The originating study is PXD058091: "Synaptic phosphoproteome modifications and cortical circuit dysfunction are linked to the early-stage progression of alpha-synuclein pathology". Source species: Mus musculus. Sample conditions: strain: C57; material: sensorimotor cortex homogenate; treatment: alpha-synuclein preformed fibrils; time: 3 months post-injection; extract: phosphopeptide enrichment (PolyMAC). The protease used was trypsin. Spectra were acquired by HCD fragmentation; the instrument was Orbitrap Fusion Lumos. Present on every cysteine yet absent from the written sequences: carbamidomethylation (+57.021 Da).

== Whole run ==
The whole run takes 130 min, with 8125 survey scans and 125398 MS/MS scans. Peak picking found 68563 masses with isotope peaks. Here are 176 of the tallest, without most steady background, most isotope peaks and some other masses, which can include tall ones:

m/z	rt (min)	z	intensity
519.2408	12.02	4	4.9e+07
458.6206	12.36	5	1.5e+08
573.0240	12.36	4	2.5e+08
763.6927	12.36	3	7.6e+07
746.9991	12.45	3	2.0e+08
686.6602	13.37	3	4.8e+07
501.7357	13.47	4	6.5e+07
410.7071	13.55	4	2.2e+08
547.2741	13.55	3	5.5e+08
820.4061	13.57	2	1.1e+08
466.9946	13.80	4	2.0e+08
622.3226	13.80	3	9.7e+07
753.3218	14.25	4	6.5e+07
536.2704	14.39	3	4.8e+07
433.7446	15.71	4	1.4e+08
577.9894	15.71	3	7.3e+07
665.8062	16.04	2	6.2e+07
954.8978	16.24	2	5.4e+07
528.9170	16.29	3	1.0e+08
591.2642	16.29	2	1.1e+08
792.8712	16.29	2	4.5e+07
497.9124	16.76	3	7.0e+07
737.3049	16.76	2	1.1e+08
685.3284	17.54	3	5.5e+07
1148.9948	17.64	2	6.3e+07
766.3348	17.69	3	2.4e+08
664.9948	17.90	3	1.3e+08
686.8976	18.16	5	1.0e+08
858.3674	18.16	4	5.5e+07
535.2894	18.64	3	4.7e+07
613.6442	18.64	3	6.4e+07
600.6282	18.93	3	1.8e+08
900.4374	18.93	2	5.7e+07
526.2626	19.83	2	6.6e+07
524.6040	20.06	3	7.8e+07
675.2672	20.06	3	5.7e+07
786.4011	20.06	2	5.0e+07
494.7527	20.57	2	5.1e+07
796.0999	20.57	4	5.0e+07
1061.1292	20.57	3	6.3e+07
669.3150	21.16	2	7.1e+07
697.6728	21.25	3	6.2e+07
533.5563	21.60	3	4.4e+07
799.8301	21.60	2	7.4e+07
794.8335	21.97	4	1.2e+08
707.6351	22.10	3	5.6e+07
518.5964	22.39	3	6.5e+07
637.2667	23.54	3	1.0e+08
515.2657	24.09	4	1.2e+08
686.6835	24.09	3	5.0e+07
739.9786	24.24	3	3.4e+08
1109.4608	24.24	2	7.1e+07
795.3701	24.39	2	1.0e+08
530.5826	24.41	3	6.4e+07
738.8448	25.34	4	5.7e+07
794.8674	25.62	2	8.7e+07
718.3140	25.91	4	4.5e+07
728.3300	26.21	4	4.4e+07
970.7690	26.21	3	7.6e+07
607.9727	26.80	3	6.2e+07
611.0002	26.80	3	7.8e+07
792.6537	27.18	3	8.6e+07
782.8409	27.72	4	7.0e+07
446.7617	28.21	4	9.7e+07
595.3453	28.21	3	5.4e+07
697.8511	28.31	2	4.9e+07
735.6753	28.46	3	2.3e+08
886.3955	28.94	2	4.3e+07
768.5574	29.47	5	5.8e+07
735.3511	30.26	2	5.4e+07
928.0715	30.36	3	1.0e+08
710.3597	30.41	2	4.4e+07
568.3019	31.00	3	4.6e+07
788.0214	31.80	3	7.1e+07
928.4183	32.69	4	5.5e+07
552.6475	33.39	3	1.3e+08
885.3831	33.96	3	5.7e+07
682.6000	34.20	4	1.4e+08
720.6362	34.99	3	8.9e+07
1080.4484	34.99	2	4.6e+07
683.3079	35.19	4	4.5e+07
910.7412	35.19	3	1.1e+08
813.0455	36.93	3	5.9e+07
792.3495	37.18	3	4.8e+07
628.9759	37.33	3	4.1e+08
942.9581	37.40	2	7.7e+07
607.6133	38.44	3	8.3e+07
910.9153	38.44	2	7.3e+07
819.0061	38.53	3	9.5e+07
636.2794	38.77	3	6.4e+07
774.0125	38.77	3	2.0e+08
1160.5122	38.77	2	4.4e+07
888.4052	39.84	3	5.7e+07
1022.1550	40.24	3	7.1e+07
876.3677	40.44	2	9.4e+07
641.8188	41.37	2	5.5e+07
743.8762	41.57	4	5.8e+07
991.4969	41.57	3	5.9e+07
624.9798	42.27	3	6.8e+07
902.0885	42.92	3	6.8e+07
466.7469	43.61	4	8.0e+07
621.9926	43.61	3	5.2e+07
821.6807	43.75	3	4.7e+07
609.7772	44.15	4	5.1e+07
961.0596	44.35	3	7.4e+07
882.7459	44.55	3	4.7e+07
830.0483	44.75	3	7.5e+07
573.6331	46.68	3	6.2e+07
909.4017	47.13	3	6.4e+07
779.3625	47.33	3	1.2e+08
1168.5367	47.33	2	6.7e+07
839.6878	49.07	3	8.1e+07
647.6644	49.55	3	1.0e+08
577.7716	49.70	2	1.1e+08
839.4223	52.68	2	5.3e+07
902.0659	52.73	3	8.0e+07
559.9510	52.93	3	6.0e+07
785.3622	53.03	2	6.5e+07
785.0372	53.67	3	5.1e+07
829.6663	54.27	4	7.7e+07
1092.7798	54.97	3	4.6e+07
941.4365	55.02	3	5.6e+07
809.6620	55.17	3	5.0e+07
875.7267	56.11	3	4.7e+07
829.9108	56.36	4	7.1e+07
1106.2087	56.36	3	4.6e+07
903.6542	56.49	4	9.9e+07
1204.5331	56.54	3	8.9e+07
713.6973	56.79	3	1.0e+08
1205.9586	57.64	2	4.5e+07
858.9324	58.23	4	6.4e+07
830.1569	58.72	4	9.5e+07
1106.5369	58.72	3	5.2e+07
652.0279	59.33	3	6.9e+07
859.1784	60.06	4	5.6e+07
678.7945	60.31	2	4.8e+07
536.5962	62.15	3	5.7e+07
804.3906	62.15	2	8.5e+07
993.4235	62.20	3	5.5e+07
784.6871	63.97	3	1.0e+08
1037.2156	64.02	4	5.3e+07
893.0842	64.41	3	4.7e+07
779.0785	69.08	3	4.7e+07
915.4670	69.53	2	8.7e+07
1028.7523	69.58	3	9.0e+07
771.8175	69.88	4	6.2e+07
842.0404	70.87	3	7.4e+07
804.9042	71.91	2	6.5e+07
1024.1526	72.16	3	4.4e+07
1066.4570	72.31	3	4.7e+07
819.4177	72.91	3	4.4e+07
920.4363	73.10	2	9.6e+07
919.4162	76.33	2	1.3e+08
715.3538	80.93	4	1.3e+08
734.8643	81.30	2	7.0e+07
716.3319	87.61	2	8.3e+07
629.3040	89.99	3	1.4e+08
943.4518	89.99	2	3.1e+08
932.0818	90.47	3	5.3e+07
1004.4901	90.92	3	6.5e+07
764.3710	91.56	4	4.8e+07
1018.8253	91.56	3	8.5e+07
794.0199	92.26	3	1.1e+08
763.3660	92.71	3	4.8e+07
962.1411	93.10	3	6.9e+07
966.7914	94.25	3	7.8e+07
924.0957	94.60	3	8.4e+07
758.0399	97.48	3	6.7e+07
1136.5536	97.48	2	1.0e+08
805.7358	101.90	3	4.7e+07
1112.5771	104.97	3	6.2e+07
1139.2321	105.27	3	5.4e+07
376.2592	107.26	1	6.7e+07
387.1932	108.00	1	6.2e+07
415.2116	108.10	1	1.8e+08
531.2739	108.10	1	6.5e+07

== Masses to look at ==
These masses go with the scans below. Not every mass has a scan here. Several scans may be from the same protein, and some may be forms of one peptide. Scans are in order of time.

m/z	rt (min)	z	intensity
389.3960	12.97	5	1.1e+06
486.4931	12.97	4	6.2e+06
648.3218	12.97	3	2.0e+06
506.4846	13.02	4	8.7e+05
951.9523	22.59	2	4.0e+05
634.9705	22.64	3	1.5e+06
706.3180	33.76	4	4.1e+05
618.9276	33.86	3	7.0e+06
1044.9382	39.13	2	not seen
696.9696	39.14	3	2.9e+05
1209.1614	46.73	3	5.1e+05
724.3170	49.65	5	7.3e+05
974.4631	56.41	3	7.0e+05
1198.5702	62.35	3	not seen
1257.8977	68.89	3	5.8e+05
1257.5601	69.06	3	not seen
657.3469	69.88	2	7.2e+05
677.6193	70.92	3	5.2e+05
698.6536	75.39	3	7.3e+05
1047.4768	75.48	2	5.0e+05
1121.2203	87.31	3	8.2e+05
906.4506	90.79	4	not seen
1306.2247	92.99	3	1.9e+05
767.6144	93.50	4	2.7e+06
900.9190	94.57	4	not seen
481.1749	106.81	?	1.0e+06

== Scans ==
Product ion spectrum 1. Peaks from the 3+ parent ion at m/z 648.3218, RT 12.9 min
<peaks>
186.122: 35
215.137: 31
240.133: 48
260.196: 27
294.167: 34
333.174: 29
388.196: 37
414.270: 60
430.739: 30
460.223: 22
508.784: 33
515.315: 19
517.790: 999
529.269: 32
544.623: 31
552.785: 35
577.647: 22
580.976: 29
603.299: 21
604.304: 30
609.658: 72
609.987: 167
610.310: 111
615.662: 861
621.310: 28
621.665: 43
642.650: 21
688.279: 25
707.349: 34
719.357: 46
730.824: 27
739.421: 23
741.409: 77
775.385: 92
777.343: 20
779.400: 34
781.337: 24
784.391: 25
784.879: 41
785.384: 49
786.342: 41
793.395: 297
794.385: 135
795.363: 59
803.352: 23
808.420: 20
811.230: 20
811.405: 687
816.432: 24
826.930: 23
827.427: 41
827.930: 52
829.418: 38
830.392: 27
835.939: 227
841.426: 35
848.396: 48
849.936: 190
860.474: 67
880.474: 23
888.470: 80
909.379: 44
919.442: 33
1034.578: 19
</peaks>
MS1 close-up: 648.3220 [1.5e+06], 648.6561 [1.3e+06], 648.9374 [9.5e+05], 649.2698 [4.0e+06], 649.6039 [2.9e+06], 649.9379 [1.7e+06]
Peaks accounted for: 260.20 y2 +IK, 414.27 y4 +PG, 515.32 y5 +T, 741.41 y7 +PE, 1034.58 y9 +HR, 517.79 y9²⁺, 909.38 b7, 880.47 y8-NH3, 508.78 y9-H2O²⁺, 816.43 y14-H3PO4²⁺, 811.41 b7-H3PO4, 552.79 b9-H3PO4²⁺, 793.40 b14-H3PO4²⁺, 849.94 b15-H3PO4²⁺, 186.12 a2, 615.66 precursor-H3PO4³⁺, 642.65 precursor-NH3³⁺, 294.17 internal HR, 529.27 internal ERKD
Match: NVS[Phospho]ERKDHRPETPGIK (90%)

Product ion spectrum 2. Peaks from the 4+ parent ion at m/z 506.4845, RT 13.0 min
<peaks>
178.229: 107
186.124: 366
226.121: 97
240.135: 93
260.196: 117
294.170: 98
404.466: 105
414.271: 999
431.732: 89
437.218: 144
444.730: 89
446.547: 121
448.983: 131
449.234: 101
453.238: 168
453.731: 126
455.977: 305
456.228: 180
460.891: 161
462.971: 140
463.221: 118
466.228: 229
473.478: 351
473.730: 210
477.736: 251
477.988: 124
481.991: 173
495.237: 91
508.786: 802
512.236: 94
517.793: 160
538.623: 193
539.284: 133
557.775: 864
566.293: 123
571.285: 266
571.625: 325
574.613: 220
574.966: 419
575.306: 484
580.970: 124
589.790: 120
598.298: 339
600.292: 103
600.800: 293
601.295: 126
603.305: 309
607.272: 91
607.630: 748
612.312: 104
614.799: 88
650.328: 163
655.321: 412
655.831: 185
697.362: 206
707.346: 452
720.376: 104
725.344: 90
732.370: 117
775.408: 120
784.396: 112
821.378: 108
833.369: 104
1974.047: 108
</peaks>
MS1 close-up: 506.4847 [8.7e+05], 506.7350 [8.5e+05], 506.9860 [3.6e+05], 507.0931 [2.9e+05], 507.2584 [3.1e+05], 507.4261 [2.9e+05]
Against scan 1, this peptide measures about 79.97 Da heavier. Recurring here: scan 1's y2 and y4. Shifted by that mass, divided by the ion's charge: that scan's y7 to 821.38, y9²⁺ to 557.78.
Peaks accounted for: 260.20 y2 +IK, 414.27 y4 +PG, 821.38 y7 +PET[Phospho], 557.78 y9²⁺ +HR, 508.79 y9-H3PO4²⁺, 566.29 y10-H3PO4²⁺, 833.37 b14-H3PO4²⁺, 186.12 a2, 481.99 precursor-H3PO4⁴⁺
Match: NVS[Phospho]ERKDHRPET[Phospho]PGIK (90%)

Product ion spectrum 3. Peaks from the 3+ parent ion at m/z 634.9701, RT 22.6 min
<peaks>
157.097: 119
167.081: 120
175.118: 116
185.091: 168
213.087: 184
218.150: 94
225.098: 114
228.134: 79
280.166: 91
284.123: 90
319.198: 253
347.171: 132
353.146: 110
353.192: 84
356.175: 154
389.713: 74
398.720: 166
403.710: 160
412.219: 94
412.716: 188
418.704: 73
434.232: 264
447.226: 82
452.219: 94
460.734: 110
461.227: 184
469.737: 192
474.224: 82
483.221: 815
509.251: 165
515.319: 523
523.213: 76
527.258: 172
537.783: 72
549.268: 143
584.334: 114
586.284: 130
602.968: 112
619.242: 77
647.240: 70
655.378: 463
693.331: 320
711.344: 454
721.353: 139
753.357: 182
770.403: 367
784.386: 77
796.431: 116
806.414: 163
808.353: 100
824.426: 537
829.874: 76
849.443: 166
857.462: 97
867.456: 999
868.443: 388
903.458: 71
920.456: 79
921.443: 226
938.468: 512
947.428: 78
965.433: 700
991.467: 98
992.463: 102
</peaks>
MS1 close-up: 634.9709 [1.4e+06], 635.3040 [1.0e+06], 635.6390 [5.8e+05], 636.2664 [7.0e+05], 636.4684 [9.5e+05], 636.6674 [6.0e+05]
Peaks accounted for: 218.15 y2 +AK, 319.20 y3 +T, 515.32 y5 +PV, 753.36 y7 +AS[Phospho], 965.43 y9 +PD, 483.22 y9²⁺, 353.19 b3 +KSH, 527.26 b5 +SS, 711.34 b7 +PS, 356.18 b7²⁺, 824.43 b8 +L, 412.72 b8²⁺, 938.47 b9 +N, 469.74 b9²⁺, 584.33 y6-H3PO4, 655.38 y7-H3PO4, 770.40 y8-H3PO4, 867.46 y9-H3PO4, 947.43 y9-H2O, 434.23 y9-H3PO4²⁺, 509.25 b5-H2O, 693.33 b7-H2O, 347.17 b7-H2O²⁺, 806.41 b8-H2O, 403.71 b8-H2O²⁺, 920.46 b9-H2O, 921.44 b9-NH3, 460.73 b9-H2O²⁺, 461.23 b9-NH3²⁺, 796.43 a8, 157.10 internal SP-CO, 167.08 internal SP-H2O, 185.09 internal SP, 213.09 internal PD, 225.10 internal SH, 228.13 internal LN, 284.12 internal PDA, 412.22 internal PSLN, 647.24 internal PDAS[Phospho]PV
Match: KSHSSPSLNPDAS[Phospho]PVTAK (99%)

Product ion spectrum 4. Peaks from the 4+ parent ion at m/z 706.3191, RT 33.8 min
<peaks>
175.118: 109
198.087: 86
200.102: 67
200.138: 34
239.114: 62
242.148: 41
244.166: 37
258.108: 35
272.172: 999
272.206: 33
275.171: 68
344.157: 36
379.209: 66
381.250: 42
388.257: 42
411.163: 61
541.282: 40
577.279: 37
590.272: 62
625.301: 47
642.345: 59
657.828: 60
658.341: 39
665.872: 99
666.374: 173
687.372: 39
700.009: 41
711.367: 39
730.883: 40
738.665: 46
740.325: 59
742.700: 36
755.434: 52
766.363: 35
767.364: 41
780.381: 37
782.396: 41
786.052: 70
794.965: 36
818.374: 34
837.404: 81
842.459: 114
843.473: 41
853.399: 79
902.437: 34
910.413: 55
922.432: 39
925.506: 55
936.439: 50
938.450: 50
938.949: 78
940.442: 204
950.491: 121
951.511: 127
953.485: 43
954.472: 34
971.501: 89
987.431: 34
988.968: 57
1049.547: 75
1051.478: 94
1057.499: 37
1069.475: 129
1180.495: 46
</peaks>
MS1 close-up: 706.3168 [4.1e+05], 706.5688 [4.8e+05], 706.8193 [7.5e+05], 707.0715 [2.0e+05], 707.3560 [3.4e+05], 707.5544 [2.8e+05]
Peaks accounted for: 175.12 y1 +R, 272.17 y2 +P, 843.47 y7, 242.15 b2 +LQ, 379.21 b3 +H
Match: LQHT[Phospho]GPADDGATRS[Phospho]PSIDSIQKDPR (25%) / LQHTGPADDGATRS[Phospho]PS[Phospho]IDSIQKDPR (15%) / LQHT[Phospho]GPADDGATRSPS[Phospho]IDSIQKDPR (5%) / LQHTGPADDGAT[Phospho]RS[Phospho]PSIDSIQKDPR (5%)

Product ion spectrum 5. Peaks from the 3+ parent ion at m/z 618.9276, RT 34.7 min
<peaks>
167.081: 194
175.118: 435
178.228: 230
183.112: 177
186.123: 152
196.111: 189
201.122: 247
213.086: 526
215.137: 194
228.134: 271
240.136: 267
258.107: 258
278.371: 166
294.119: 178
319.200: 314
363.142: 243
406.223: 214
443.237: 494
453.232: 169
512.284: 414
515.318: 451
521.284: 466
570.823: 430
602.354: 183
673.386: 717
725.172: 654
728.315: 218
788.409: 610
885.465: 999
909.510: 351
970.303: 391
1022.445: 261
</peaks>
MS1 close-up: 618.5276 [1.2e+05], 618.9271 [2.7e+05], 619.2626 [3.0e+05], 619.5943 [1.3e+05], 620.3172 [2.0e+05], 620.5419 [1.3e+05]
Peaks accounted for: 319.20 y3 +TAK, 515.32 y5 +PV, 602.35 y6 +S, 673.39 y7 +A, 788.41 y8 +D, 885.47 y9 +P, 443.24 y9²⁺, 970.30 b8, 201.12 y2-NH3, 294.12 b3-H3PO4, 725.17 b6-H2O, 213.09 internal PD, 228.13 internal LN
Match: S[Phospho]HSS[Phospho]PSLNPDASPVTAK (65%) / S[Phospho]HSSPS[Phospho]LNPDASPVTAK (10%) / SHS[Phospho]S[Phospho]PSLNPDASPVTAK (10%)

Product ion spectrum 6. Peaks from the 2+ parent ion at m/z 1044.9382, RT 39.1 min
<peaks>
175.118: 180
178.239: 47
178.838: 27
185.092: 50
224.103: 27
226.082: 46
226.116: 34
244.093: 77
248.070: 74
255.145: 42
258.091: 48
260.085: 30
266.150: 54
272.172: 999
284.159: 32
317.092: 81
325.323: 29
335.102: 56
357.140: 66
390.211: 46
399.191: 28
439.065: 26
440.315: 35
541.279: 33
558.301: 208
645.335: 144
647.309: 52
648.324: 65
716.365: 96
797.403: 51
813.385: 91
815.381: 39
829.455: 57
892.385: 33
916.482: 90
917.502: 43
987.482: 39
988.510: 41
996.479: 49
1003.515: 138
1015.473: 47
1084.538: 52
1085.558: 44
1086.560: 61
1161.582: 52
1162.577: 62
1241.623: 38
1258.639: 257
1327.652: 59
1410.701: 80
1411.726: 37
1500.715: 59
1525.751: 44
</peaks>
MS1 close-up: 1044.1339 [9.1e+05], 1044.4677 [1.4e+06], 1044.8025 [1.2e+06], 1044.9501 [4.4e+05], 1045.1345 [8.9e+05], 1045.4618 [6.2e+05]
Peaks accounted for: 175.12 y1 +R, 390.21 y3 +SQ, 558.30 y5 +PA, 645.34 y6 +S, 716.37 y7 +A, 829.46 y8 +L, 916.48 y9 +S, 1003.52 y10 +S, 1161.58 y12 +GT, 1258.64 y13 +P, 248.07 b2 +SC, 335.10 b3 +S, 541.28 y5-NH3, 1086.56 y11-H2O, 1241.62 y13-NH3, 1327.65 y14-H3PO4, 317.09 b3-H2O, 1162.58 y12+i
Match: SCSIDTS[Phospho]PGTSSLASPASQR (85%)

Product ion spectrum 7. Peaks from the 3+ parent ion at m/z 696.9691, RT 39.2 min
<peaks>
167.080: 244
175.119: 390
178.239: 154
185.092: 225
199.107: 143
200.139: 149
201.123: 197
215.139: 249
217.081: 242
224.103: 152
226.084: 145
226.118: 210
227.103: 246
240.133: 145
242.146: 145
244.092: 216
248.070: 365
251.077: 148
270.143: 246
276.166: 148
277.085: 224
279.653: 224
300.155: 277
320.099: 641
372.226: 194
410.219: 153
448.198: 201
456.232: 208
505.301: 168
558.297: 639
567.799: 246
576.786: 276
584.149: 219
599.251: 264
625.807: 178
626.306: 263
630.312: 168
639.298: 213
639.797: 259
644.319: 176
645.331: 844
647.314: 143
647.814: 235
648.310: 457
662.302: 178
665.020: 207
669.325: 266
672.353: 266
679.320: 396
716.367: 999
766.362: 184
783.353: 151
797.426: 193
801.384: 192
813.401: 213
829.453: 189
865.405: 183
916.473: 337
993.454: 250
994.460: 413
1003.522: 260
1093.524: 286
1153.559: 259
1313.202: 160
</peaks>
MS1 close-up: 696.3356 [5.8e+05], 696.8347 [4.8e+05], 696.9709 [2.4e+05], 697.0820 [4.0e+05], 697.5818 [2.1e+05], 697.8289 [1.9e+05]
Same neutral mass as scan 6, in a different charge state and at about the same time. Recurring here: scan 6's b2, y1, y5, y6, y7, y8 and y10.
Peaks accounted for: 175.12 y1 +R, 558.30 y5, 279.65 y5²⁺, 645.33 y6 +S, 716.37 y7 +A, 829.45 y8 +L, 1003.52 y10 +SS, 248.07 b2 +SC
Match: SCSIDTS[Phospho]PGTSSLASPASQR (55%) / SCS[Phospho]IDTSPGTSSLASPASQR (15%) / SCSIDT[Phospho]SPGTSSLASPASQR (10%)

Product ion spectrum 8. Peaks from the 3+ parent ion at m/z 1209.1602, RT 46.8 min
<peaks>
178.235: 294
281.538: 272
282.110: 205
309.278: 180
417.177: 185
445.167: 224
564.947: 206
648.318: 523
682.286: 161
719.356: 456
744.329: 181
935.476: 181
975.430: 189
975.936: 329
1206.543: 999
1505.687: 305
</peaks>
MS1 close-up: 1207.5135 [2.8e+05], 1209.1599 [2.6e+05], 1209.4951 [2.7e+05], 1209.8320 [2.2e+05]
Peaks accounted for: 648.32 y6, 719.36 y7 +A, 1206.54 y12, 1505.69 y15 +PTT, 975.43 y19-H3PO4²⁺, 975.94 y19-H3PO4²⁺+i
Match: TNDSTEQNVSDGTPMPDS[Phospho]YPTTPSSTDAPTSESK isolated at M+1 (40%) / TNDSTEQNVSDGT[Phospho]PMPDSYPTTPSSTDAPTSESK isolated at M+1 (5%)

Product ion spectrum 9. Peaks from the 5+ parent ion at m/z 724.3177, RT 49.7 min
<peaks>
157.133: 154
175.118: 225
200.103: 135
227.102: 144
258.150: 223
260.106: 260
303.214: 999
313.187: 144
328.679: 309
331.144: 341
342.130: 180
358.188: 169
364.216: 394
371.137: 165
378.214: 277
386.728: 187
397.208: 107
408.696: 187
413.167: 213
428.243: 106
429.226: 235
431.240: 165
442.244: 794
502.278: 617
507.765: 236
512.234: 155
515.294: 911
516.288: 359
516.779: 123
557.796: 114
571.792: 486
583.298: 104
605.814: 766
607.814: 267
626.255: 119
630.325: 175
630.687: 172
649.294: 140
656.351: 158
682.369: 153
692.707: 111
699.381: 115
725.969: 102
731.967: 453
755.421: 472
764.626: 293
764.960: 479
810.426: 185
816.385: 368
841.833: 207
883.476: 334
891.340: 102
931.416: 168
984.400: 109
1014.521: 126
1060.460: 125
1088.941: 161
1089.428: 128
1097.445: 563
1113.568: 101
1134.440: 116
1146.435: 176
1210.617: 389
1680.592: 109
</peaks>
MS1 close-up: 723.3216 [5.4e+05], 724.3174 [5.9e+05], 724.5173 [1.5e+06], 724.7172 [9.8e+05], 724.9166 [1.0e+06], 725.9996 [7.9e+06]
Peaks accounted for: 175.12 y1 +R, 303.21 y2 +K, 515.29 y4 +PD, 258.15 y4²⁺, 630.33 y5 +D, 816.39 y7 +GE, 408.70 y7²⁺, 931.42 y8 +D, 1060.46 y9 +E, 841.83 y15-H2O²⁺, 984.40 y18-H2O²⁺, 1097.45 y20-H2O²⁺, 431.24 b4-CH4SO, 502.28 b5-CH4SO, 656.35 b7-CH4SO, 755.42 b8-CH4SO, 883.48 b9-CH4SO, 313.19 internal QAI, 342.13 internal PED, 413.17 internal PEDA, 512.23 internal PEDAV, 649.29 internal PEDAVH
Match: M[Oxidation]LPHAPGVQM[Oxidation]QAIPEDAVHEDSGDEDGEDPDKR (55%)

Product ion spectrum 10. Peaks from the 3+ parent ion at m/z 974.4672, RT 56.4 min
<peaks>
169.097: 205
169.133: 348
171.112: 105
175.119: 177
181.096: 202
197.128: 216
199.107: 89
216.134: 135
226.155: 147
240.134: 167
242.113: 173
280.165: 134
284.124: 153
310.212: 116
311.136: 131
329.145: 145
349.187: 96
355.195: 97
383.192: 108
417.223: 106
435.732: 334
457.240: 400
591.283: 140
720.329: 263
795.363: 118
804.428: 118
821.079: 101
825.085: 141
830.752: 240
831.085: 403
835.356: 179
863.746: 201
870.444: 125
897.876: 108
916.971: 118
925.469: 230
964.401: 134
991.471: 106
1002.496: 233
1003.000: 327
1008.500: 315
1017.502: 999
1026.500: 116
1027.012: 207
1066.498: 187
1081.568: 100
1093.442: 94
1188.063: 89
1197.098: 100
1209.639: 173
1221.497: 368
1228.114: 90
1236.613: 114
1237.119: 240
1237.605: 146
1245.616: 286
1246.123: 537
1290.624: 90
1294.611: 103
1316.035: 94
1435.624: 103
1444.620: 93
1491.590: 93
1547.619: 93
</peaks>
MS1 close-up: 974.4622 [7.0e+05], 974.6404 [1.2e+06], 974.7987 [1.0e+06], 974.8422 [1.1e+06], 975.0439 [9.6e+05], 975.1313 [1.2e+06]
Peaks accounted for: 175.12 y1 +R, 417.22 y3 +QN, 870.44 y7, 435.73 y7²⁺, 1066.50 y18²⁺, 1294.61 y23²⁺, 171.11 b2 +GL, 1026.50 y9-H3PO4, 925.47 y16-H3PO4²⁺, 1017.50 y18-H3PO4²⁺, 1081.57 y19-H3PO4²⁺, 1197.10 y22-H3PO4²⁺, 1245.62 y23-H3PO4²⁺, 242.11 internal PGS, 329.15 internal PGSS, 457.24 internal PGSSK, 1246.12 y23-H3PO4²⁺+i
Match: GLYPGSSKPSPIYISSYSS[Phospho]PAREQNR (75%) / GLYPGSSKPSPIYISSYS[Phospho]SPAREQNR (5%)

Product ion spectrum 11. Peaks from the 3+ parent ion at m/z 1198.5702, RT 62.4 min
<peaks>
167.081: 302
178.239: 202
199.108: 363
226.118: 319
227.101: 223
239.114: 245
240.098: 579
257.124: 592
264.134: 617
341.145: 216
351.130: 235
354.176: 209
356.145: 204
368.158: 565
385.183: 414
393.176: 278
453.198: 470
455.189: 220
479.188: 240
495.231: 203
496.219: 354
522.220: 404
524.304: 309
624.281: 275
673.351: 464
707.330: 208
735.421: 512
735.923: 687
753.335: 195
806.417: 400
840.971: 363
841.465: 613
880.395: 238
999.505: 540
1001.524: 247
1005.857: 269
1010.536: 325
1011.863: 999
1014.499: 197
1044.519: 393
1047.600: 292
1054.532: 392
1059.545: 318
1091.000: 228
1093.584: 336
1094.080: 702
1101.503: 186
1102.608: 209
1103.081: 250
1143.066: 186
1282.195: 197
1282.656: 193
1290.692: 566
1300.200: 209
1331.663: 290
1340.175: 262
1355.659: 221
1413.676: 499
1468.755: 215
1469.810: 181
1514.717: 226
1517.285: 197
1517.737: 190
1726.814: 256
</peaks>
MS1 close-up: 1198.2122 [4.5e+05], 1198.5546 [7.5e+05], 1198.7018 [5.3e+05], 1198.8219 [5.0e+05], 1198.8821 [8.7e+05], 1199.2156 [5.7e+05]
Peaks accounted for: none
Match: no peptide assigned

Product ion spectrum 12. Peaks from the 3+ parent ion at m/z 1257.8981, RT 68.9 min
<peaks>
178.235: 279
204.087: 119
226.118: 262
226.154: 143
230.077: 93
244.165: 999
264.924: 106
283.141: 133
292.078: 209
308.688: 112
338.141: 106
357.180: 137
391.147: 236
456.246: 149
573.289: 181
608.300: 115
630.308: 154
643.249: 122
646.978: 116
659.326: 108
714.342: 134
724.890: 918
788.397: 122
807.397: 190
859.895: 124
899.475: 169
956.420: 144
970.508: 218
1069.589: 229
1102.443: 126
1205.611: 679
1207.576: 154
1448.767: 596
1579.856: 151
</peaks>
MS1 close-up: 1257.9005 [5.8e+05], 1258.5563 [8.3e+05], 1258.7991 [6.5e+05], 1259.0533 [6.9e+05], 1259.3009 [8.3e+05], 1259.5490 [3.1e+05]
Peaks accounted for: 244.17 y2 +PK, 456.25 y4 +PD, 630.31 y6 +SS, 899.48 y9 +GIV, 970.51 y10 +A, 1069.59 y11 +V, 1448.77 y15, 724.89 y15²⁺, 714.34 b7, 226.15 y2-H2O, 283.14 internal PGQ
Match: VETPGTEEEEEEEEAS[Phospho]PLQEPPGQVAGIVSSPDPK isolated at M+1 (45%) / VET[Phospho]PGTEEEEEEEEASPLQEPPGQVAGIVSSPDPK isolated at M+1 (10%)

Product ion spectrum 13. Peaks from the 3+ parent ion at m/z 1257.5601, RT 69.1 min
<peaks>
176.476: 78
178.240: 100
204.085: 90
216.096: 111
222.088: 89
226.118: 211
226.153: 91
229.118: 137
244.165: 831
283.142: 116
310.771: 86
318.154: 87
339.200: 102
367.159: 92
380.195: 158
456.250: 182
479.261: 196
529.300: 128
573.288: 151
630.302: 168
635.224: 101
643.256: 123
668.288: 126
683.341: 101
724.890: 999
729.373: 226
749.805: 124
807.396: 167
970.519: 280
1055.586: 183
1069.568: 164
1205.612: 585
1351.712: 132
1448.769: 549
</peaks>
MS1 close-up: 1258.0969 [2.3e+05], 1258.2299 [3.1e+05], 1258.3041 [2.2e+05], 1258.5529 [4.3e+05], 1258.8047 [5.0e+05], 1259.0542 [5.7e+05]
Peaks accounted for: 244.17 y2 +PK, 456.25 y4 +PD, 630.30 y6 +SS, 729.37 y7 +V, 970.52 y10 +AGI, 1069.57 y11 +V, 1351.71 y14 +PGQ, 1448.77 y15 +P, 724.89 y15²⁺, 229.12 b2 +VE, 226.15 y2-H2O, 339.20 internal PLQ, 479.26 internal PPGQV, 643.26 internal PGTEEE
Match: VETPGTEEEEEEEEAS[Phospho]PLQEPPGQVAGIVSSPDPK (50%) / VET[Phospho]PGTEEEEEEEEASPLQEPPGQVAGIVSSPDPK (30%) / VETPGT[Phospho]EEEEEEEEASPLQEPPGQVAGIVSSPDPK (5%)

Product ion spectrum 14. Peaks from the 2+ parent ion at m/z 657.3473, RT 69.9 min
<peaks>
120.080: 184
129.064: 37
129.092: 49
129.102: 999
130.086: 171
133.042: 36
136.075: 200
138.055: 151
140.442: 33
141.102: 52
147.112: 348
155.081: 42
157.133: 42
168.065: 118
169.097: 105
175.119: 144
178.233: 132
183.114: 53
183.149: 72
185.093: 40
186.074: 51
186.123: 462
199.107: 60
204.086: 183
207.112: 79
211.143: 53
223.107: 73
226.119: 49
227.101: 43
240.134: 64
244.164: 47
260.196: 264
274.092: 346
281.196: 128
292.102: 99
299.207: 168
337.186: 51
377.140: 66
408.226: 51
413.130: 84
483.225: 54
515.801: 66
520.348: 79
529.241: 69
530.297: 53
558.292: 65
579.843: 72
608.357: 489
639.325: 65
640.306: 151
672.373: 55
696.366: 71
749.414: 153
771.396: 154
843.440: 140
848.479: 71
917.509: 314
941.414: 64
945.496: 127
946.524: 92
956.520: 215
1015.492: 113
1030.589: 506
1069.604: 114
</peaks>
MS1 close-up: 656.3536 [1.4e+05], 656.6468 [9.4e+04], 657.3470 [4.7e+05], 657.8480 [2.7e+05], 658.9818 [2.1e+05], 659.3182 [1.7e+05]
Peaks accounted for: 147.11 y1 +K, 260.20 y2 +I, 520.35 y4 +FI, 749.41 y6 +ND, 848.48 y7 +V, 1015.49 y8 +S[Phospho], 186.12 b2 +GK, 299.21 b3 +I, 941.41 b8, 129.10 y1-H2O, 130.09 y1-NH3, 917.51 y8-H3PO4, 1030.59 y9-H3PO4, 515.80 y9-H3PO4²⁺, 579.84 y10-H3PO4²⁺, 169.10 b2-NH3, 281.20 b3-H2O, 696.37 b7-H3PO4, 843.44 b8-H3PO4, 956.52 b9-H3PO4, 1069.60 b10-H3PO4, 608.36 precursor-H3PO4²⁺, 120.08 imm(F)
Match: GKIS[Phospho]VNDFIIK (99%)

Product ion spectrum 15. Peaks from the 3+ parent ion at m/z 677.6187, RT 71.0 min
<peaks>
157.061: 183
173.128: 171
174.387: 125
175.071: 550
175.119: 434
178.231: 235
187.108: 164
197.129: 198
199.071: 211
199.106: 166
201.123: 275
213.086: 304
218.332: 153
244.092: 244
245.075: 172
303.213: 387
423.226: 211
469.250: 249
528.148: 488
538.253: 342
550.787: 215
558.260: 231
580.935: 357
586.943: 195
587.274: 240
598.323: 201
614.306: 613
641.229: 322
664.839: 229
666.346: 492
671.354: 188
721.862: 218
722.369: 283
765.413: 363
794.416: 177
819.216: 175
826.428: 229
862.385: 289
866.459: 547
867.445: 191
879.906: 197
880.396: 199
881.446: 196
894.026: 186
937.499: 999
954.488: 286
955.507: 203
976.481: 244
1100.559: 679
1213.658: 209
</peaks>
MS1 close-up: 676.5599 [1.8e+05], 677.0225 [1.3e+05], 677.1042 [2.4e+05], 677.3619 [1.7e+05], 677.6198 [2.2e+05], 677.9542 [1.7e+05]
Peaks accounted for: 423.23 y3 +FEK, 538.25 y4 +D, 666.35 y5 +K, 765.41 y6 +V, 866.46 y7 +T, 937.50 y8 +A, 469.25 y8²⁺, 1100.56 y9 +Y, 550.79 y9²⁺, 1213.66 y10 +L, 664.84 y11²⁺ +D, 721.86 y12²⁺ +N, 175.07 b2 +SS, 598.32 y10-H2O²⁺, 879.91 y15-H3PO4²⁺, 157.06 b2-H2O, 244.09 b3-H3PO4, 173.13 internal TV-CO, 201.12 internal TV, 722.37 y12²⁺+i
Match: SSS[Phospho]SCNDLYATVKDFEK (55%) / SSSS[Phospho]CNDLYATVKDFEK (35%)

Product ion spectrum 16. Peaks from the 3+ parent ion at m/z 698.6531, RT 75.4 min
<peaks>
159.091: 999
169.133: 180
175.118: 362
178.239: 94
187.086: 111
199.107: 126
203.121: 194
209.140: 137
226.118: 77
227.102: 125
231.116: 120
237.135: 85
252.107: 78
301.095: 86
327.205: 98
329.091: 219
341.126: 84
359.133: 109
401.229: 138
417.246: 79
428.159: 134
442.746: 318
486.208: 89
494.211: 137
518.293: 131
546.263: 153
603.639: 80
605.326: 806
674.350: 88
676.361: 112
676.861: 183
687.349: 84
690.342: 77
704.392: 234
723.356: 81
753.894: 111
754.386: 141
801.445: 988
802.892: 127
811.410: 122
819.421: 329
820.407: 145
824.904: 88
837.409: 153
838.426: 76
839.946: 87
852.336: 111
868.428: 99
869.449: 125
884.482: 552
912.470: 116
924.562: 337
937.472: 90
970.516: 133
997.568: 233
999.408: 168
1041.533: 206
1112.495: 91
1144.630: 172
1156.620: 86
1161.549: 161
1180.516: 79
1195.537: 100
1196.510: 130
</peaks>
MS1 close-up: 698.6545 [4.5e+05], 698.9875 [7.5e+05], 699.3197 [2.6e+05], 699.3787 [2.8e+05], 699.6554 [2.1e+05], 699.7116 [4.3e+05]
Peaks accounted for: 175.12 y1 +R, 417.25 y3 +LE, 518.29 y4 +T, 605.33 y5 +S, 704.39 y6 +V, 801.45 y7 +P, 401.23 y7²⁺, 690.34 y11²⁺, 868.43 y14²⁺ +NQN, 359.13 b3 +DGW, 852.34 b7, 999.41 b8 +F, 1112.50 b9 +I, 884.48 y8-H3PO4, 442.75 y8-H3PO4²⁺, 997.57 y9-H3PO4, 1144.63 y10-H3PO4, 802.89 y13-NH3²⁺, 819.42 y14-H3PO4²⁺, 912.47 y15-H3PO4²⁺, 341.13 b3-H2O, 1195.54 b10-H3PO4, 252.11 internal NH, 486.21 internal GWNQ, 494.21 internal NQNH, 159.09 imm(W)
Match: DGWNQNHFIT[Phospho]PVSTLER (99%)

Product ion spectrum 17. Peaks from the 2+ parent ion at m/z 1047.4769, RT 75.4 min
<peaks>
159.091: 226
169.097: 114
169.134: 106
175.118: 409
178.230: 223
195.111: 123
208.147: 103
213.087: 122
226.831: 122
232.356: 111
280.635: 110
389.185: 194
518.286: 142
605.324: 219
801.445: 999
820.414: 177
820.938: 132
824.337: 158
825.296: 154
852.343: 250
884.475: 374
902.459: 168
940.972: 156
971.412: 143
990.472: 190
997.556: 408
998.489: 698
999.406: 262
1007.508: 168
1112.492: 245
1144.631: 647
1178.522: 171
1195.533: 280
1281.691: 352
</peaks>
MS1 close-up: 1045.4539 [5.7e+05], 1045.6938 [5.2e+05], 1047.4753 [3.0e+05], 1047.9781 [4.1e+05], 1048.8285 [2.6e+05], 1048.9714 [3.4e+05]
Same neutral mass as scan 16, at another charge and at about the same time. The peaks in common include that scan's b7, b8, b9, y1, y4, y5 and y7.
Peaks accounted for: 175.12 y1 +R, 518.29 y4 +TLE, 605.32 y5 +S, 801.45 y7 +PV, 852.34 b7, 999.41 b8 +F, 1112.49 b9 +I, 884.48 y8-H3PO4, 997.56 y9-H3PO4, 1144.63 y10-H3PO4, 1281.69 y11-H3PO4, 940.97 y16-H3PO4²⁺, 1195.53 b10-H3PO4, 824.34 a7, 971.41 a8, 998.49 precursor-H3PO4²⁺, 159.09 imm(W)
Match: DGWNQNHFIT[Phospho]PVSTLER (99%)

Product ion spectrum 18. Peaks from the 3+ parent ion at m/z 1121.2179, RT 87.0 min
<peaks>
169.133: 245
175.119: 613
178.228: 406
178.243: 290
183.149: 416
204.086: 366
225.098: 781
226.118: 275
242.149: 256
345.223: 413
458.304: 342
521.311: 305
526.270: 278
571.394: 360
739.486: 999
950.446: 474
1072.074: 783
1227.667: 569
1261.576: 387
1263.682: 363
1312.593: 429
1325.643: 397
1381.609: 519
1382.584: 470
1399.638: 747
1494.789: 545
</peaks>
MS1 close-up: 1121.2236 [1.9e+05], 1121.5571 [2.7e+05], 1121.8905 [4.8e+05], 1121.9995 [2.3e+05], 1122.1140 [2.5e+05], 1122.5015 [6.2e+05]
Peaks accounted for: 175.12 y1 +R, 345.22 y3 +GI, 458.30 y4 +L, 571.39 y5 +L, 739.49 y7 +PA, 1325.64 y13, 225.10 b2 +SH, 1312.59 b12, 1227.67 y13-H3PO4, 1381.61 b13-H2O, 242.15 internal IQ
Match: SHPSLSTTNQQMSPIIQSVGSTSSS[Phospho]PALLGIR (45%) / SHPSLSTTNQQMSPIIQSVGSTS[Phospho]SSPALLGIR (20%) / SHPSLSTTNQQMSPIIQSVGSTSS[Phospho]SPALLGIR (15%) / SHPSLSTTNQQMSPIIQSVGST[Phospho]SSSPALLGIR (5%)

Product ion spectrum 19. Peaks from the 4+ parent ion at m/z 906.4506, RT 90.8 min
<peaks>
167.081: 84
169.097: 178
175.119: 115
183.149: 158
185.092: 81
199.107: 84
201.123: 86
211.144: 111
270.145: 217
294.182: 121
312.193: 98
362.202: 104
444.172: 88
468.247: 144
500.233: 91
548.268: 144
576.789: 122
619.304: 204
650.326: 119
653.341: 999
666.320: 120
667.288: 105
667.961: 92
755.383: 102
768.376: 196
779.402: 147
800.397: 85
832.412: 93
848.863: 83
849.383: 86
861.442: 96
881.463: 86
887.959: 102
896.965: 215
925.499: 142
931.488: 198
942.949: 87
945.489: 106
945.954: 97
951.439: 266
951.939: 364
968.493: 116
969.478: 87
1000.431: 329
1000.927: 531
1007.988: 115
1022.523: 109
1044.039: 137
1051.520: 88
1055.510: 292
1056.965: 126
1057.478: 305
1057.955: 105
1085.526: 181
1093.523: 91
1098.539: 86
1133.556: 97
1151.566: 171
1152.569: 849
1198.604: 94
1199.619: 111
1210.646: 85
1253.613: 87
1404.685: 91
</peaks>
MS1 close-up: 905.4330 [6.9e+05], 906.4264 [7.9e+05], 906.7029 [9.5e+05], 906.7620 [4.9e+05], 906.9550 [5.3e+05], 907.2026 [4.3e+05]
Peaks accounted for: 175.12 y1 +R, 653.34 y5, 768.38 y6 +D, 881.46 y7 +L, 968.49 y8 +S, 1055.51 y9 +S, 1152.57 y10 +P, 576.79 y10²⁺, 1253.61 y11 +T, 666.32 b6, 779.40 b7 +I, 1022.52 b9 +KD, 1151.57 b10 +E, 945.95 b17²⁺, 1404.69 y13-NH3, 1133.56 b10-H2O, 861.44 b16-H3PO4²⁺, 896.97 b17-H3PO4²⁺, 945.49 b18-H3PO4²⁺, 167.08 internal PS-H2O, 169.10 internal PA, 183.15 internal PL-CO, 185.09 internal PS, 199.11 internal TP, 201.12 internal SL, 211.14 internal PL, 270.15 internal TPA, 294.18 internal PLT-H2O, 312.19 internal PLT, 500.23 internal PSSLD
Match: ESQLAHIKDEPPPLS[Phospho]PAPLTPATPSSLDPFFSR (90%)
Likely co-fragmented peptide: ADQELMTYSHDNIICGITSVSFSK, charge 3, m/z 906.09; its peaks: 444.17 b4, 468.25 y4, 925.50 y9, 1085.53 y10

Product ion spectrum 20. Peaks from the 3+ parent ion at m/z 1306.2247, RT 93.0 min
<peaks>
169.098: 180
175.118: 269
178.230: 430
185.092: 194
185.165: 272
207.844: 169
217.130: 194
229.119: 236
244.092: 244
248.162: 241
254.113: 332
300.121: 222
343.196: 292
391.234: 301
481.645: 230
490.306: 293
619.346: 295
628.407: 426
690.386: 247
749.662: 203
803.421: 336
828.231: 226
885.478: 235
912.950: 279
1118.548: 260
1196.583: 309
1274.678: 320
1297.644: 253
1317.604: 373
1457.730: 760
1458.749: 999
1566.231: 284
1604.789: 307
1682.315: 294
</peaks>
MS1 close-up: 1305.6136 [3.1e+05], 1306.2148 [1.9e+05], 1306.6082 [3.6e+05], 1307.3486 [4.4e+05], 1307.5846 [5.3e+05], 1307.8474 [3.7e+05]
Peaks accounted for: none
Match: none found

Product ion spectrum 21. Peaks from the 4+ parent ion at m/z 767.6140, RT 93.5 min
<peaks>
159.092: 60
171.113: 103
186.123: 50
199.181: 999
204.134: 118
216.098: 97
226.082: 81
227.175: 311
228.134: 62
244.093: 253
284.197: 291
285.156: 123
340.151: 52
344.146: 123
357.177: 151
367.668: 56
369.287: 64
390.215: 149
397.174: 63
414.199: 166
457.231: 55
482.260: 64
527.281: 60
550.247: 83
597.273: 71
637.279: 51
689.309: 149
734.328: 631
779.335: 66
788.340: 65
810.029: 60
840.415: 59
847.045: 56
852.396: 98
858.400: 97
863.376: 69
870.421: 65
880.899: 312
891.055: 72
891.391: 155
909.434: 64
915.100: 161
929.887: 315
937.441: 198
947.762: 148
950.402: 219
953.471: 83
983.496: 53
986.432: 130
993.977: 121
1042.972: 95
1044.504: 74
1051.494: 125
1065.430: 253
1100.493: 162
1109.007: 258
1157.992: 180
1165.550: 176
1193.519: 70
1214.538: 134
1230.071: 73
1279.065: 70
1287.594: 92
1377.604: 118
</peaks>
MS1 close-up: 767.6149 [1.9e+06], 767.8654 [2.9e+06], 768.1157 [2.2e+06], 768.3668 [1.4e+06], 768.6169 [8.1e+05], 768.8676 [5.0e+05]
Peaks accounted for: 204.13 y2 +GK, 390.22 y3 +W, 550.25 y4 +C, 637.28 y5 +S, 734.33 y6 +P, 367.67 y6²⁺, 863.38 y7 +E, 950.40 y8 +S, 1065.43 y9 +D, 1193.52 y10 +K, 597.27 y10²⁺, 1377.60 y12 +PS, 689.31 y12²⁺, 929.89 y16²⁺, 986.43 y17²⁺ +L, 1042.97 y18²⁺ +L, 1100.49 y19²⁺ +D, 1157.99 y20²⁺ +D, 1214.54 y21²⁺ +L, 810.03 y21³⁺, 1279.07 y22²⁺ +E, 891.06 y23³⁺ +N, 947.76 y25³⁺ +GL, 227.18 b2 +LL, 284.20 b3 +G, 983.50 b9, 186.12 y2-H2O, 788.34 y14-H3PO4²⁺, 852.40 y15-H3PO4²⁺, 880.90 y16-H3PO4²⁺, 937.44 y17-H3PO4²⁺, 993.98 y18-H3PO4²⁺, 1051.49 y19-H3PO4²⁺, 1109.01 y20-H3PO4²⁺, 1165.55 y21-H3PO4²⁺, 1230.07 y22-H3PO4²⁺, 199.18 a2, 171.11 internal LG, 216.10 internal NE-CO, 226.08 internal NE-H2O, 228.13 internal LN, 244.09 internal NE, 285.16 internal GLN, 344.15 internal LDD, 357.18 internal LNE, 414.20 internal GLNE, 457.23 internal LDDL, 159.09 imm(W), 891.39 y23³⁺+i
Match: LLGLNELDDLLGKES[Phospho]PSKDSEPSCWGK (99%)

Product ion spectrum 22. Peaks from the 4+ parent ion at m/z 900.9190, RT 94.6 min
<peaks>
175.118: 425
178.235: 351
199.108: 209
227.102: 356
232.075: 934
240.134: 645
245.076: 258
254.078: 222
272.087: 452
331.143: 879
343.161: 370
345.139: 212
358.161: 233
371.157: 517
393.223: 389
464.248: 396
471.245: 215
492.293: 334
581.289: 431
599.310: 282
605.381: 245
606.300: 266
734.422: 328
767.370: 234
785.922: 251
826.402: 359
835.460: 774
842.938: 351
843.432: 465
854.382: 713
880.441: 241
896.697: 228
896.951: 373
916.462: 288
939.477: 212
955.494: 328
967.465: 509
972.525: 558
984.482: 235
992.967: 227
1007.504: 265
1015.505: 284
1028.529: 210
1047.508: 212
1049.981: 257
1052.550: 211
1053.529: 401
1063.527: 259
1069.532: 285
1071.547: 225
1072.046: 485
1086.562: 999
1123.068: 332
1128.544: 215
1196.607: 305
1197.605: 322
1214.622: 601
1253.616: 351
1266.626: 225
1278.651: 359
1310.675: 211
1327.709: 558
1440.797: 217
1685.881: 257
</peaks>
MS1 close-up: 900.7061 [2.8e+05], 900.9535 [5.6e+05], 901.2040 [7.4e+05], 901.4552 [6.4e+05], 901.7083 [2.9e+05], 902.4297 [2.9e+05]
Peaks accounted for: none
Match: none found
Part of the spectrum fits: ACVIHGTDLKDFTSEQIDEILQNHTEIVFAR, charge 4, m/z 900.70; its peaks: 175.12 y1, 232.08 b2, 331.14 b3, 393.22 y3, 492.29 y4, 581.29 b5, 605.38 y5, 734.42 y6, 854.38 b8, 967.47 b9, 972.53 y8, 1086.56 y9, 1214.62 y10, 1327.71 y11, 1440.80 y12

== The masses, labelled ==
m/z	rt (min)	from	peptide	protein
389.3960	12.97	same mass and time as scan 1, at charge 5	NVS[Phospho]ERKDHRPETPGIK	Psd3
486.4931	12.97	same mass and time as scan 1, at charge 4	NVS[Phospho]ERKDHRPETPGIK	Psd3
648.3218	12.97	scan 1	NVS[Phospho]ERKDHRPETPGIK	Psd3
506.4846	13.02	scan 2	NVS[Phospho]ERKDHRPET[Phospho]PGIK	Psd3
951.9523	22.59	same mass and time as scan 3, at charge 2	KSHSSPSLNPDAS[Phospho]PVTAK	Psd3
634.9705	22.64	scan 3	KSHSSPSLNPDAS[Phospho]PVTAK	Psd3
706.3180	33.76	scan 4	LQHT[Phospho]GPADDGATRS[Phospho]PSIDSIQKDPR (only a guess)	Pkp4, if the peptide is right
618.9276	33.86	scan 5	S[Phospho]HSS[Phospho]PSLNPDASPVTAK (site uncertain)	Psd3
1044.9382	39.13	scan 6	SCSIDTS[Phospho]PGTSSLASPASQR	Limk1
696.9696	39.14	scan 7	SCSIDTS[Phospho]PGTSSLASPASQR (site uncertain)	Limk1
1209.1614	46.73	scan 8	TNDSTEQNVSDGTPMPDS[Phospho]YPTTPSSTDAPTSESK isolated at M+1 (only a guess)	Huwe1, if the peptide is right
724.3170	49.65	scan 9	M[Oxidation]LPHAPGVQM[Oxidation]QAIPEDAVHEDSGDEDGEDPDKR (uncertain)	Hdac2, if the peptide is right
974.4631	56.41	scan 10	GLYPGSSKPSPIYISSYSS[Phospho]PAREQNR (site uncertain)	Pkp4
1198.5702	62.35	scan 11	unassigned	-
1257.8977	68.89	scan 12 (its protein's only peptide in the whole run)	VETPGTEEEEEEEEAS[Phospho]PLQEPPGQVAGIVSSPDPK isolated at M+1 (only a guess)	Slc52a2, if the peptide is right (rests on one peptide)
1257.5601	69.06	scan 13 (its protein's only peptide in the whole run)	VETPGTEEEEEEEEAS[Phospho]PLQEPPGQVAGIVSSPDPK (site uncertain)	Slc52a2 (rests on one peptide)
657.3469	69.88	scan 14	GKIS[Phospho]VNDFIIK	Dlat
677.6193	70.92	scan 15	SSS[Phospho]SCNDLYATVKDFEK (site uncertain)	Pag1
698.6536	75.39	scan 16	DGWNQNHFIT[Phospho]PVSTLER	Pkp4
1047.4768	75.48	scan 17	DGWNQNHFIT[Phospho]PVSTLER	Pkp4
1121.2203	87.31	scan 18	SHPSLSTTNQQMSPIIQSVGSTSSS[Phospho]PALLGIR (site uncertain)	Pkp4
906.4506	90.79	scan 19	ESQLAHIKDEPPPLS[Phospho]PAPLTPATPSSLDPFFSR	Huwe1
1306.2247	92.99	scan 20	unassigned	-
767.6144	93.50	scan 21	LLGLNELDDLLGKES[Phospho]PSKDSEPSCWGK	Pkp4
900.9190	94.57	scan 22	unassigned	-
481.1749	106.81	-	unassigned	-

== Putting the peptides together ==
- Scans 1, 2, 3 and 5: 3 peptides of PH and SEC7 domain-containing protein 3 (Psd3, Q2PFD7). These scans cover residues 997-1014 and 1018-1033 of its 1037 residues.
- Scans 10, 16, 17, 18 and 21: 4 peptides of Plakophilin-4 (Pkp4, Q68FH0). These scans cover residues 761-787, 1003-1019, 1024-1055 and 1081-1106 of its 1190 residues. Scan 4 may belong here too.